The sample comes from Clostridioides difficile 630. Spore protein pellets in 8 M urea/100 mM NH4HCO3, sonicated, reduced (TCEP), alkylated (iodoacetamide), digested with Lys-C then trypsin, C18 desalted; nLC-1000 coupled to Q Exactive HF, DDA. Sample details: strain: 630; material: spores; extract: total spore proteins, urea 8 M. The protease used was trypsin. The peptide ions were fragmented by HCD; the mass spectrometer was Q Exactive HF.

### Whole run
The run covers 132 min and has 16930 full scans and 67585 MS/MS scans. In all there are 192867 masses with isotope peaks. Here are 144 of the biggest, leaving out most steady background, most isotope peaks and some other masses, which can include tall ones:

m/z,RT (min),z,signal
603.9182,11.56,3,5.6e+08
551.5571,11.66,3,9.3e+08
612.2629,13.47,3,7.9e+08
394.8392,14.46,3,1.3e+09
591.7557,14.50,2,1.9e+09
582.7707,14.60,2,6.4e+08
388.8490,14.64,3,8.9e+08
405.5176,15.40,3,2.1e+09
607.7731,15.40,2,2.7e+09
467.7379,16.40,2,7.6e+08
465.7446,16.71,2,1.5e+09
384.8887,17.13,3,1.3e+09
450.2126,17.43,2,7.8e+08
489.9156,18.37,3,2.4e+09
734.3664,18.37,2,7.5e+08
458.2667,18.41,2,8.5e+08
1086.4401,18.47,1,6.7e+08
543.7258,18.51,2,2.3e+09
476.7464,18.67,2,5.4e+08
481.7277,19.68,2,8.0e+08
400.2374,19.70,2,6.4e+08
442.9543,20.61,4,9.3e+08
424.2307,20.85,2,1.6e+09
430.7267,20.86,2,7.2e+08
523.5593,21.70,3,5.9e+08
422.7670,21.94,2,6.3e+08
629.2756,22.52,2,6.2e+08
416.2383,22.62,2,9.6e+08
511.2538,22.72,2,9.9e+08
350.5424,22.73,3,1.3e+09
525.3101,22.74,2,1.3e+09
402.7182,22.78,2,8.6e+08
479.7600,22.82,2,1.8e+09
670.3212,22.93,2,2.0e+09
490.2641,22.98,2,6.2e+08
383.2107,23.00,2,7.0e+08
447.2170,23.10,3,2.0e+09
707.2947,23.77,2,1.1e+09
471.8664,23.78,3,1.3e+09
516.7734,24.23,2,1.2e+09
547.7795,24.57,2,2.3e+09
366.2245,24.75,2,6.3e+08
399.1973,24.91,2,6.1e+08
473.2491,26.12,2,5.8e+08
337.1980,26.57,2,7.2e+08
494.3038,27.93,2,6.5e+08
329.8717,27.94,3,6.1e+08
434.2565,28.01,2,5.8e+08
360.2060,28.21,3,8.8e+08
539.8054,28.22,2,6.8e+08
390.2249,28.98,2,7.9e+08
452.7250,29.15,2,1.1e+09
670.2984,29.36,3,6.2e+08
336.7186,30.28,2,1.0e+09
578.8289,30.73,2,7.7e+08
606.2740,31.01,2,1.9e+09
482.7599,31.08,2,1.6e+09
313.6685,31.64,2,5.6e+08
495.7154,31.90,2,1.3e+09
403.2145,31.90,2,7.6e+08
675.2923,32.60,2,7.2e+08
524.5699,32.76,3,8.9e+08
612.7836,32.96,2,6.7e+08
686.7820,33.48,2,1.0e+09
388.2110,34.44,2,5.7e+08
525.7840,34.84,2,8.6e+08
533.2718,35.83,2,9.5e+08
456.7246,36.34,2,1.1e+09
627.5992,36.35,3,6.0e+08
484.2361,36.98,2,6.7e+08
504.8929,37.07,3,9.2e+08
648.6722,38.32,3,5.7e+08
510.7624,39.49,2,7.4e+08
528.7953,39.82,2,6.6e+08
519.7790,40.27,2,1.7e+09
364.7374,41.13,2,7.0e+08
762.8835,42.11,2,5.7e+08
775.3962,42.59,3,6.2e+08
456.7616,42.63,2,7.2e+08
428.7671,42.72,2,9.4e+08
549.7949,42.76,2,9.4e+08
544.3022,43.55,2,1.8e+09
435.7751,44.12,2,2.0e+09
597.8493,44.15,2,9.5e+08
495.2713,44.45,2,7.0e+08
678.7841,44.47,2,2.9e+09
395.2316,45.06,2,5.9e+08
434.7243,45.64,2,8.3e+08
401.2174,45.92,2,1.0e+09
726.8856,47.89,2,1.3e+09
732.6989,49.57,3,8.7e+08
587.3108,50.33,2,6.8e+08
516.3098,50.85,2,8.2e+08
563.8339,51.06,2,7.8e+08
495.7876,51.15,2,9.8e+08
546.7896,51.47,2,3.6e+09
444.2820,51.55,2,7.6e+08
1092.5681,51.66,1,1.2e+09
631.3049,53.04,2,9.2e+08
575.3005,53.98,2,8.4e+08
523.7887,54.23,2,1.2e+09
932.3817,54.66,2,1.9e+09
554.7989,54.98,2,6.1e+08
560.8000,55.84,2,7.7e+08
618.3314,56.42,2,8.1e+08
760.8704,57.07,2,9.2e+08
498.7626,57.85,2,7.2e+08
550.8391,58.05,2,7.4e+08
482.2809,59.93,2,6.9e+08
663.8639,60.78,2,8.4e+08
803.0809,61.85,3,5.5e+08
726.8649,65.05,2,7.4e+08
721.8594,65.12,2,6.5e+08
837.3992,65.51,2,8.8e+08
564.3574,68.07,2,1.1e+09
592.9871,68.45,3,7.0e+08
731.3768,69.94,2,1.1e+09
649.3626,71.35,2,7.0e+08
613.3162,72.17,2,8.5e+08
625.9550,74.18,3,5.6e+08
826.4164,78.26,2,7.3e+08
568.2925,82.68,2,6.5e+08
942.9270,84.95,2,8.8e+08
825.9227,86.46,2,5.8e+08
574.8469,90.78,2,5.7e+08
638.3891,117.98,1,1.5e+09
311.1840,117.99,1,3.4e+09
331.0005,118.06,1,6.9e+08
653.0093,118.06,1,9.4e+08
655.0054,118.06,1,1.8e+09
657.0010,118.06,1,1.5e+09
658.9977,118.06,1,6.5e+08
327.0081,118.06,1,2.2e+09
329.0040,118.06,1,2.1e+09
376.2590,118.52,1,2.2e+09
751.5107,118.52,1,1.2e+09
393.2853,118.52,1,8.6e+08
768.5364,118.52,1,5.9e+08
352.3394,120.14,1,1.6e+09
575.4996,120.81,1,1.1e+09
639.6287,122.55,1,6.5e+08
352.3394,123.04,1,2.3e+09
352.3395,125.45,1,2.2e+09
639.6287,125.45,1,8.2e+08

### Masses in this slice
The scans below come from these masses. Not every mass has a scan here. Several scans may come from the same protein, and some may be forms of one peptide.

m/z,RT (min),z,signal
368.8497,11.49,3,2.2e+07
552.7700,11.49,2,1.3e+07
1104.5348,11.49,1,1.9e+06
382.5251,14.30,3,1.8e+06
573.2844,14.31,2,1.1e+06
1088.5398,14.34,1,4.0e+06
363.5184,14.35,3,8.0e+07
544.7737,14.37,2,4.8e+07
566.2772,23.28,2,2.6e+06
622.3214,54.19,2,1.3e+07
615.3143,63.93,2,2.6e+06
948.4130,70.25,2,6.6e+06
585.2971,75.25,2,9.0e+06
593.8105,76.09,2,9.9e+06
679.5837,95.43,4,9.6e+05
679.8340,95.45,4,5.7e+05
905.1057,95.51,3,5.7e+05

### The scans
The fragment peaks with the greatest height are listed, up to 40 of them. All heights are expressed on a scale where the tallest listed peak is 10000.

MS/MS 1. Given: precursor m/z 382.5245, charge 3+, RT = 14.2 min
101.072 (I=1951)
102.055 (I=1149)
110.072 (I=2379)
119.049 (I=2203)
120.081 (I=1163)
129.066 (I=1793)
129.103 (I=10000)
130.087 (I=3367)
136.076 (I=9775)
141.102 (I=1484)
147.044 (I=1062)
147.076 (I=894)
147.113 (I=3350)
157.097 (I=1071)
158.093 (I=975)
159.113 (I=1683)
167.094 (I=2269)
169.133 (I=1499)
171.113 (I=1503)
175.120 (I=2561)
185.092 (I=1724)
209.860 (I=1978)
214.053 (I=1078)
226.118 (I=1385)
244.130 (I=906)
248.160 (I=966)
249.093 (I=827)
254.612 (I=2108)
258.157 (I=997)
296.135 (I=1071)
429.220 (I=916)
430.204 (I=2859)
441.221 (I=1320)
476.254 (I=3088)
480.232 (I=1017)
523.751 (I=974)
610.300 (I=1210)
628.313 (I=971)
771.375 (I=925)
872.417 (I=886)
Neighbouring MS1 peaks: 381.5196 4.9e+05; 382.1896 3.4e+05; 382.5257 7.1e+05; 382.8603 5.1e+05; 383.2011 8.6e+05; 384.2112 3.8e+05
Top candidate: VSSTTH(cam)PMTK
Match probability: 70%
Protein: Desulfoferrodoxin (rbo, Q18A22), if the peptide is right
Identified fragments: 110.072 -> imm(H) | 129.103 -> y1-18 | 130.087 -> y1-17 | 147.113 -> y1 | 159.113 -> a2 | 248.160 -> y2 | 476.254 -> y4 | 480.232 -> y8^2+ | 523.751 -> y9^2+ | 771.375 -> y6 | 872.417 -> y7

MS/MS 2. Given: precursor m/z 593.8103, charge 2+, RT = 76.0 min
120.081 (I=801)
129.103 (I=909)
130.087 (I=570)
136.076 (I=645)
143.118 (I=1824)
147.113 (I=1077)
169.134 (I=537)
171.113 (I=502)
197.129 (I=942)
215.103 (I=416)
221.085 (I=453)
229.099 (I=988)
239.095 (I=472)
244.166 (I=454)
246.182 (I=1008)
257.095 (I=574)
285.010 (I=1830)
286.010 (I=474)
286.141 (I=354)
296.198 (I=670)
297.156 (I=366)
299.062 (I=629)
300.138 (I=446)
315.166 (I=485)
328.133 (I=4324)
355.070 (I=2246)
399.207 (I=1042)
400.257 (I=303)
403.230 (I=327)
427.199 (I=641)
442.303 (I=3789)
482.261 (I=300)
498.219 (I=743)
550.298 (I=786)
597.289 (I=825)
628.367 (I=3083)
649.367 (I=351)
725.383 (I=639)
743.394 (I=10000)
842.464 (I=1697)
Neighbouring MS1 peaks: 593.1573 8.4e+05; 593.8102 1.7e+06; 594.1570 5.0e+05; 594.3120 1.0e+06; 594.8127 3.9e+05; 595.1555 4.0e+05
Top candidate: C(cam)LAVDGEPVVK
Match probability: 99%
Protein: Desulfoferrodoxin (rbo, Q18A22)
Identified fragments: 129.103 -> y1-18 | 130.087 -> y1-17 | 143.118 -> AV-28 internal | 147.113 -> y1 | 169.134 -> PV-28 internal | 171.113 -> AV internal | 197.129 -> PV internal | 215.103 -> VD internal | 246.182 -> y2 | 286.141 -> AVD internal | 296.198 -> PVV internal | 442.303 -> y4 | 628.367 -> y6 | 725.383 -> y7-18 | 743.394 -> y7 | 842.464 -> y8

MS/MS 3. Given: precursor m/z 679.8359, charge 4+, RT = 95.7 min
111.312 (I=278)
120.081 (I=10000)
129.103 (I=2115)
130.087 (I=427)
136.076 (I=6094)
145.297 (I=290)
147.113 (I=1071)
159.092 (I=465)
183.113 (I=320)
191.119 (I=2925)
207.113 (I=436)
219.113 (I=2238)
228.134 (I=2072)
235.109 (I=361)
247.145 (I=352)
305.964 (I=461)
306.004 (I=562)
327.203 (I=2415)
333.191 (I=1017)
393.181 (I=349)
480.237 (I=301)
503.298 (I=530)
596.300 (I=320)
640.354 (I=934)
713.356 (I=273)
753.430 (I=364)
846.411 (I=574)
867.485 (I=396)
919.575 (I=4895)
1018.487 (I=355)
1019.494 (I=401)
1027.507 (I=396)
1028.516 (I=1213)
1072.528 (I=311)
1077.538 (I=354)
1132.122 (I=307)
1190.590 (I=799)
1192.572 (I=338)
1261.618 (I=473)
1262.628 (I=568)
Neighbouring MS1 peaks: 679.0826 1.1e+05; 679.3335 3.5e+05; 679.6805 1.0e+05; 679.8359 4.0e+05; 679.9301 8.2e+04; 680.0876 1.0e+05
Top candidate: FALNDDDKVISAYAYC(cam)NLHGLWK selected as M+3
Match probability: 99%
Protein: Desulfoferrodoxin (rbo, Q18A22)
Identified fragments: 120.081 -> imm(F) | 129.103 -> y1-18 | 130.087 -> y1-17 | 136.076 -> imm(Y) | 147.113 -> y1 | 159.092 -> imm(W) | 191.119 -> a2 | 207.113 -> AY-28 internal | 219.113 -> b2 | 228.134 -> LN internal | 235.109 -> AY internal | 333.191 -> y2 | 503.298 -> y4 | 640.354 -> y5 | 753.430 -> y6 | 867.485 -> y7 | 1018.487 -> b9 | 1019.494 -> b9 isotope | 1027.507 -> y8 | 1028.516 -> y8 isotope | 1190.590 -> y9 | 1261.618 -> y10 | 1262.628 -> y10 isotope

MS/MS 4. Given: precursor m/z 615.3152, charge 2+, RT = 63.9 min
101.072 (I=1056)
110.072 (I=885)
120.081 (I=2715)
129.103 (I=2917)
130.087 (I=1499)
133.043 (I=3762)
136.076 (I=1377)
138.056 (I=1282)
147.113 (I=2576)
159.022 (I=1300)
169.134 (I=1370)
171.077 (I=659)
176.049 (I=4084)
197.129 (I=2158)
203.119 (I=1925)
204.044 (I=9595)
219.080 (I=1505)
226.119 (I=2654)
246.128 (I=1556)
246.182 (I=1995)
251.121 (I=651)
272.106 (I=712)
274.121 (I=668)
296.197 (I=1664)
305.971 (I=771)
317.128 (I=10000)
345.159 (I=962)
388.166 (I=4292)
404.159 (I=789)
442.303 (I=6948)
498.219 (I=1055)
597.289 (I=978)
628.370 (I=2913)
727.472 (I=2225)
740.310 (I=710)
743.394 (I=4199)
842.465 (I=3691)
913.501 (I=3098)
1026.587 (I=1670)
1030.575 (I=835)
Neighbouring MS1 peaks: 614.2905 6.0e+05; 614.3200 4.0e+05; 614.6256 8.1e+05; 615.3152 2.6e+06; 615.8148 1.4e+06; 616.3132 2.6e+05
Compared with scan 2, the neutral mass is about 43.01 Da heavier. Shared peaks include that scan's y1, y2, y4, y6, y7 and y8.
Top candidate: (carb)-C(cam)LAVDGEPVVK
Match probability: 90%
Protein: Desulfoferrodoxin (rbo, Q18A22)
Identified fragments: 129.103 -> y1-18 | 130.087 -> y1-17 | 133.043 -> imm(C(cam)) | 147.113 -> y1 | 169.134 -> PV-28 internal | 176.049 -> a1 | 197.129 -> PV internal | 204.044 -> b1 | 246.182 -> y2 | 296.197 -> PVV internal | 317.128 -> b2 | 388.166 -> b3 | 442.303 -> y4 | 628.370 -> y6 | 743.394 -> y7 | 842.465 -> y8 | 913.501 -> y9 | 1026.587 -> y10

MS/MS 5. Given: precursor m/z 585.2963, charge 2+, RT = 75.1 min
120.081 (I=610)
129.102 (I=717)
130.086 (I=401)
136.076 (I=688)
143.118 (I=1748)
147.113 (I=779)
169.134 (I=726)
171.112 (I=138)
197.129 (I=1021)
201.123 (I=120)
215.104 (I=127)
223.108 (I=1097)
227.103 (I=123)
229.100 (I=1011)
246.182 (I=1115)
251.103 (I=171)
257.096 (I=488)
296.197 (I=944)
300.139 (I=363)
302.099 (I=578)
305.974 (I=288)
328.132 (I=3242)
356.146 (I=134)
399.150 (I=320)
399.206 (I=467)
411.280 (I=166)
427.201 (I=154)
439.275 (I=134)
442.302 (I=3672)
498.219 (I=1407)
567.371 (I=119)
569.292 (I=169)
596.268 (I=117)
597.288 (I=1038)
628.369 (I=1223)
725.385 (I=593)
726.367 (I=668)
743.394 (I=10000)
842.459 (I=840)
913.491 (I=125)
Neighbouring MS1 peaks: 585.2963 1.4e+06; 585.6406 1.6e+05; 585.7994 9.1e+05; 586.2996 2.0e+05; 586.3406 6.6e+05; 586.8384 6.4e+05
Compared with scan 2, the neutral mass is about 17.03 Da lighter. The peaks in common include that scan's y1, y2, y4, y6, y7 and y8.
Top candidate: C(pyrocam)LAVDGEPVVK
Match probability: 75%
Protein: Desulfoferrodoxin (rbo, Q18A22), if the peptide is right
Identified fragments: 129.102 -> y1-18 | 130.086 -> y1-17 | 143.118 -> AV-28 internal | 147.113 -> y1 | 169.134 -> PV-28 internal | 171.112 -> AV internal | 197.129 -> PV internal | 215.104 -> VD internal | 227.103 -> EP internal | 229.100 -> a2 | 246.182 -> y2 | 257.096 -> b2 | 296.197 -> PVV internal | 300.139 -> a3 | 302.099 -> DGE internal | 328.132 -> b3 | 399.150 -> DGEP internal | 399.206 -> a4 | 427.201 -> b4 | 442.302 -> y4 | 628.369 -> y6 | 725.385 -> y7-18 | 726.367 -> y7-17 | 743.394 -> y7 | 842.459 -> y8 | 913.491 -> y9

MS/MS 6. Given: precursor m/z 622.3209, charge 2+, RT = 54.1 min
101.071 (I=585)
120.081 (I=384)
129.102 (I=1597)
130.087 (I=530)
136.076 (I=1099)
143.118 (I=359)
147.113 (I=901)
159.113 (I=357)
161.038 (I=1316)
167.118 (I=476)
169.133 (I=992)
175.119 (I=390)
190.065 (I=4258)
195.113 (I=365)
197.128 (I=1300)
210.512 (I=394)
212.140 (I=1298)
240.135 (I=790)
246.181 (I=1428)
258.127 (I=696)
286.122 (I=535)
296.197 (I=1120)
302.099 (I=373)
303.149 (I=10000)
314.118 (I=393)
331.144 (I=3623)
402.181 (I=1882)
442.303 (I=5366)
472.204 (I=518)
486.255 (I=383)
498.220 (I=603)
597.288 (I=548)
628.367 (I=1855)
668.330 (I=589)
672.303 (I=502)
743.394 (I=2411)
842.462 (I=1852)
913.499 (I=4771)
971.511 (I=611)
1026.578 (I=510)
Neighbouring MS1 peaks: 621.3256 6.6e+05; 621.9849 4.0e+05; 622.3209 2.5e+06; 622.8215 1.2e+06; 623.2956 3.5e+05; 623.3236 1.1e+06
Against scan 2, the neutral mass is about 57.02 Da heavier. The peaks in common include scan 2's y1, y2, y4, y6, y7 and y8.
Top candidate: (cam)-C(cam)LAVDGEPVVK
Match probability: 65%
Protein: Desulfoferrodoxin (rbo, Q18A22), if the peptide is right
Identified fragments: 129.102 -> y1-18 | 130.087 -> y1-17 | 147.113 -> y1 | 169.133 -> PV-28 internal | 190.065 -> a1 | 197.128 -> PV internal | 246.181 -> y2 | 296.197 -> PVV internal | 302.099 -> DGE internal | 303.149 -> a2 | 331.144 -> b2 | 402.181 -> b3 | 442.303 -> y4 | 628.367 -> y6 | 743.394 -> y7 | 842.462 -> y8 | 913.499 -> y9 | 1026.578 -> y10

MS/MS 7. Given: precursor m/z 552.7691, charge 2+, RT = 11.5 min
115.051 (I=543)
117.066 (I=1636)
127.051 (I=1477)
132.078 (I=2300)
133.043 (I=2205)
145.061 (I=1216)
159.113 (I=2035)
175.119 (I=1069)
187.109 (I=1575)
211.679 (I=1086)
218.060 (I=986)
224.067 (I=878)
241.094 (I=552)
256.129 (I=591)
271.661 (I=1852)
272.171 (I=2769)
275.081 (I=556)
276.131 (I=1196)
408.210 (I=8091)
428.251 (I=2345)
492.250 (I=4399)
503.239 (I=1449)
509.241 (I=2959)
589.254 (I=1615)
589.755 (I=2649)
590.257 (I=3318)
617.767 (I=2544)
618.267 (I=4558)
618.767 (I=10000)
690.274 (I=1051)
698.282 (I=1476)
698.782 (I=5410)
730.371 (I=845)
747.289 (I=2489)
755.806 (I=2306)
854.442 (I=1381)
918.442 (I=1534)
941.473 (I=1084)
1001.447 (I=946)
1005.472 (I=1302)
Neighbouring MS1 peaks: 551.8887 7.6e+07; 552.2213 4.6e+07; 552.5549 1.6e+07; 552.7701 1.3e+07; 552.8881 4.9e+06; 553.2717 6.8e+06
Top candidate: VSSTTHPM(ox)TK
Match probability: 90%
Protein: Desulfoferrodoxin (rbo, Q18A22)
Identified fragments: 159.113 -> a2 | 187.109 -> b2 | 256.129 -> b3-18 | 428.251 -> y4-64 | 492.250 -> y4 | 503.239 -> y9^2+ | 854.442 -> y8-64 | 918.442 -> y8 | 941.473 -> y9-64 | 1005.472 -> y9

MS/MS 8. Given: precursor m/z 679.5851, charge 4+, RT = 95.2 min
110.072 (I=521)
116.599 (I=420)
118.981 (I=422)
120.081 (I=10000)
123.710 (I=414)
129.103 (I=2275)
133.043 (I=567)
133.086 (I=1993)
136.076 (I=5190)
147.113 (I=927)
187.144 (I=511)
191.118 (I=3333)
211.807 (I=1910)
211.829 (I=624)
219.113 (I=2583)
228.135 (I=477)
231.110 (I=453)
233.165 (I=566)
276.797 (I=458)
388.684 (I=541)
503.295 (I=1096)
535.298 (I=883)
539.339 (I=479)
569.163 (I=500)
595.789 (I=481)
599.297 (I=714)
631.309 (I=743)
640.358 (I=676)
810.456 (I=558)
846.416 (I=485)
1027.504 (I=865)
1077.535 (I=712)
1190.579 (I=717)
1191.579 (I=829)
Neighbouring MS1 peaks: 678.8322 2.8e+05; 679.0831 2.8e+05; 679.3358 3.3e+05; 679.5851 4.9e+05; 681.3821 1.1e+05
Top candidate: FALNDDDKVISAYAYC(cam)NLHGLWK selected as M+2
Match probability: 90%
Protein: Desulfoferrodoxin (rbo, Q18A22)
Identified fragments: 110.072 -> imm(H) | 120.081 -> imm(F) | 129.103 -> y1-18 | 133.043 -> imm(C(cam)) | 136.076 -> imm(Y) | 147.113 -> y1 | 191.118 -> a2 | 219.113 -> b2 | 228.135 -> LN internal | 503.295 -> y4 | 595.789 -> y9^2+ | 631.309 -> y10^2+ | 640.358 -> y5 | 1027.504 -> y8 | 1190.579 -> y9 | 1191.579 -> y20^2+

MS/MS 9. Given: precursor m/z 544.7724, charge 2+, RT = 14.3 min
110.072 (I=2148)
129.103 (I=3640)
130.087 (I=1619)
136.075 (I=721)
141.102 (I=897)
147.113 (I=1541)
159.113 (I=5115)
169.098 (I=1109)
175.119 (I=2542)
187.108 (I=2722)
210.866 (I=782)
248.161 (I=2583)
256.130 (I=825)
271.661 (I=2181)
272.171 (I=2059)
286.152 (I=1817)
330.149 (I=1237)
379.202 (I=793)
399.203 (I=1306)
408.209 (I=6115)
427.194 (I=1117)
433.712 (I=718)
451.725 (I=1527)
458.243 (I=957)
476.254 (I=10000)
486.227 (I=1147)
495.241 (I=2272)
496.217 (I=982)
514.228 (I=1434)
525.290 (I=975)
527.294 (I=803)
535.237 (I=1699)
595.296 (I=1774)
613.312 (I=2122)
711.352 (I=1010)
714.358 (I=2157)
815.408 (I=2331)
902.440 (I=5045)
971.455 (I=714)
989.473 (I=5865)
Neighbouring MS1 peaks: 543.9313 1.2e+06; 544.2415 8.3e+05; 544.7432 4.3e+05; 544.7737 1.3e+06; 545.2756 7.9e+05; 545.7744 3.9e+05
Against scan 7, the neutral mass is about 15.99 Da lighter. Recurring here: scan 7's b2. Shifted by that mass, divided by the ion's charge: scan 7's y4 to 476.254, y8 to 902.440, y9 to 989.473, y9^2+ to 495.241.
Top candidate: VSSTTHPMTK
Match probability: 99%
Protein: Desulfoferrodoxin (rbo, Q18A22)
Identified fragments: 110.072 -> imm(H) | 129.103 -> y1-18 | 130.087 -> y1-17 | 147.113 -> y1 | 159.113 -> a2 | 169.098 -> b2-18 | 187.108 -> b2 | 248.161 -> y2 | 256.130 -> b3-18 | 330.149 -> PMT internal | 379.202 -> y3 | 399.203 -> y7-18^2+ | 408.209 -> y7^2+ | 427.194 -> STTH internal | 451.725 -> y8^2+ | 458.243 -> y4-18 | 476.254 -> y4 | 495.241 -> y9^2+ | 595.296 -> y5-18 | 613.312 -> y5 | 714.358 -> y6 | 815.408 -> y7 | 902.440 -> y8 | 971.455 -> y9-18 | 989.473 -> y9

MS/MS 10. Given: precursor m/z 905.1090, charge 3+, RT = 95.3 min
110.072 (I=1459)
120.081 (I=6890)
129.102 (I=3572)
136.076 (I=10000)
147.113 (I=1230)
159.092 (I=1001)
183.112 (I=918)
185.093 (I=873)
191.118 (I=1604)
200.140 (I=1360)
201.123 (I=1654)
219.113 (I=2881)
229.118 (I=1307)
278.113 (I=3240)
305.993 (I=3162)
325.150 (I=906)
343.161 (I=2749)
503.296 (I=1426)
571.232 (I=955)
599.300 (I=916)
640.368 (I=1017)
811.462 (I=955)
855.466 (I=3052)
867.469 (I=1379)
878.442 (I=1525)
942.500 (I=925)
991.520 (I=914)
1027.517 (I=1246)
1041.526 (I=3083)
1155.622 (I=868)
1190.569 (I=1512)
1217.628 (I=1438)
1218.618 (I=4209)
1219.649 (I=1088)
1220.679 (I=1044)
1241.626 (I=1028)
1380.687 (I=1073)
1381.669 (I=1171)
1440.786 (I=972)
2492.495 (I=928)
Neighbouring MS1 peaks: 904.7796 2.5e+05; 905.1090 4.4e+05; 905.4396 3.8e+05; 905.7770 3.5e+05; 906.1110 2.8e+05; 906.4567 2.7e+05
Top candidate: FALNDDDKVISAYAYC(cam)NLHGLWK
Match probability: 90%
Protein: Desulfoferrodoxin (rbo, Q18A22)
Identified fragments: 110.072 -> imm(H) | 120.081 -> imm(F) | 129.102 -> y1-18 | 136.076 -> imm(Y) | 147.113 -> y1 | 159.092 -> imm(W) | 183.112 -> IS-18 internal | 191.118 -> a2 | 201.123 -> IS internal | 219.113 -> b2 | 343.161 -> LND internal | 503.296 -> y4 | 640.368 -> y5 | 867.469 -> y7 | 1027.517 -> y8 | 1190.569 -> y9 | 1218.618 -> b11

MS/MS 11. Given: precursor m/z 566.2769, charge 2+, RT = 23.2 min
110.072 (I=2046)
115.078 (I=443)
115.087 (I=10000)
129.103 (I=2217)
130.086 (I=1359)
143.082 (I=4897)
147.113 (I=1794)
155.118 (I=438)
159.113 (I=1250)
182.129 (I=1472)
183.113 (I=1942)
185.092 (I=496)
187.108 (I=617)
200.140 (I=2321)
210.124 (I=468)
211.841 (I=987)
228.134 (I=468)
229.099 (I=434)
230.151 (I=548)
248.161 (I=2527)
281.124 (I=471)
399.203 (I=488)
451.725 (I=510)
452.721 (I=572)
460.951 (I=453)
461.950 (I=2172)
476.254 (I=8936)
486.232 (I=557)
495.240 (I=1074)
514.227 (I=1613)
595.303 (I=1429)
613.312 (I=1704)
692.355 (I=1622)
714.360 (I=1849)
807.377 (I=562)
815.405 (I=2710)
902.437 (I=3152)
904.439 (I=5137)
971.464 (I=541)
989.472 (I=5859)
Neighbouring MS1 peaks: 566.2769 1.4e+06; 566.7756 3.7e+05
Relative to scan 9, the neutral mass is about 43.01 Da heavier. The peaks in common include scan 9's y4, y5, y6, y7, y8, y8^2+, y9 and y9^2+.
Top candidate: (carb)-VSSTTHPMTK
Match probability: 90%
Protein: Desulfoferrodoxin (rbo, Q18A22)
Identified fragments: 110.072 -> imm(H) | 115.087 -> a1 | 129.103 -> y1-18 | 130.086 -> y1-17 | 143.082 -> b1 | 147.113 -> y1 | 229.099 -> PM internal | 230.151 -> y2-18 | 248.161 -> y2 | 399.203 -> y7-18^2+ | 451.725 -> y8^2+ | 476.254 -> y4 | 486.232 -> y9-18^2+ | 495.240 -> y9^2+ | 595.303 -> y5-18 | 613.312 -> y5 | 714.360 -> y6 | 815.405 -> y7 | 902.437 -> y8 | 971.464 -> y9-18 | 989.472 -> y9

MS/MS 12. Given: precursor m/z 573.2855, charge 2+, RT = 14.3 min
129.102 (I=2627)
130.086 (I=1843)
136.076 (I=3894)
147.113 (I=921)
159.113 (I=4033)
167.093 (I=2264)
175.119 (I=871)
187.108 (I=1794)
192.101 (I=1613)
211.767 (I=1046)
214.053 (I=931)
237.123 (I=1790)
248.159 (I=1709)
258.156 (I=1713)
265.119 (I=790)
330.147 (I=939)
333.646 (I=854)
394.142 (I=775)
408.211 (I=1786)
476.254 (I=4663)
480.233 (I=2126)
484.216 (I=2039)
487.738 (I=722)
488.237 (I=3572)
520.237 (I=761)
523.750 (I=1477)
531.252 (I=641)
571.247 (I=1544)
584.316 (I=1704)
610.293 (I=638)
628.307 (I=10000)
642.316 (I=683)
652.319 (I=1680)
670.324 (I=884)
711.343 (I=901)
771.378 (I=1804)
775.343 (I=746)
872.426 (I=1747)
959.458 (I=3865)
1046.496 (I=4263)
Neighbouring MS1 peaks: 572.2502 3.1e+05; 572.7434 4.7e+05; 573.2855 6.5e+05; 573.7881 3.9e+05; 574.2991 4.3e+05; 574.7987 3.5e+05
Compared with scan 9, this peptide measures about 57.03 Da heavier. Recurring here: scan 9's b2, y1, y2 and y4. Moved by the same mass, divided by the ion's charge: scan 9's y6 to 771.378, y7 to 872.426, y8 to 959.458, y8^2+ to 480.233, y9 to 1046.496.
Top candidate: VSSTTH(cam)PMTK
Match probability: 75%
Protein: Desulfoferrodoxin (rbo, Q18A22), if the peptide is right
Identified fragments: 129.102 -> y1-18 | 130.086 -> y1-17 | 147.113 -> y1 | 159.113 -> a2 | 187.108 -> b2 | 248.159 -> y2 | 330.147 -> PMT internal | 476.254 -> y4 | 480.233 -> y8^2+ | 484.216 -> STTH(cam) internal | 523.750 -> y9^2+ | 642.316 -> a6 | 652.319 -> y5-18 | 670.324 -> b6 | 771.378 -> y6 | 872.426 -> y7 | 959.458 -> y8 | 1046.496 -> y9

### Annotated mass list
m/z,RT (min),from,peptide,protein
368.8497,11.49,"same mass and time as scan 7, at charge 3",VSSTTHPM(ox)TK,rbo
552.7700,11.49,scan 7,VSSTTHPM(ox)TK,rbo
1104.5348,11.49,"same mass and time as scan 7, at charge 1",VSSTTHPM(ox)TK,rbo
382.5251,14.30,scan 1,VSSTTH(cam)PMTK (uncertain),"rbo, if the peptide is right"
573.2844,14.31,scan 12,VSSTTH(cam)PMTK (uncertain),"rbo, if the peptide is right"
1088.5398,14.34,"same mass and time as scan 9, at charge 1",VSSTTHPMTK,rbo
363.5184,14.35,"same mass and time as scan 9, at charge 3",VSSTTHPMTK,rbo
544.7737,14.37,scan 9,VSSTTHPMTK,rbo
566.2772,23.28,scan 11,(carb)-VSSTTHPMTK,rbo
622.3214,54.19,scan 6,(cam)-C(cam)LAVDGEPVVK (uncertain),"rbo, if the peptide is right"
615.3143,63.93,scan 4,(carb)-C(cam)LAVDGEPVVK,rbo
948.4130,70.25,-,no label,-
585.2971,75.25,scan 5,C(pyrocam)LAVDGEPVVK (uncertain),"rbo, if the peptide is right"
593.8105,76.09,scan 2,C(cam)LAVDGEPVVK,rbo
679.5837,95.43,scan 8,FALNDDDKVISAYAYC(cam)NLHGLWK selected as M+2,rbo
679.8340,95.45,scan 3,FALNDDDKVISAYAYC(cam)NLHGLWK selected as M+3,rbo
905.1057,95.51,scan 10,FALNDDDKVISAYAYC(cam)NLHGLWK,rbo

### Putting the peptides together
- Scans 2, 3, 4, 7, 8, 9, 10 and 11: 3 peptides of Desulfoferrodoxin (rbo, Q18A22). These scans cover residues 64-73 and 92-125 of its 128 residues. Scans 1, 5, 6 and 12 may belong here too.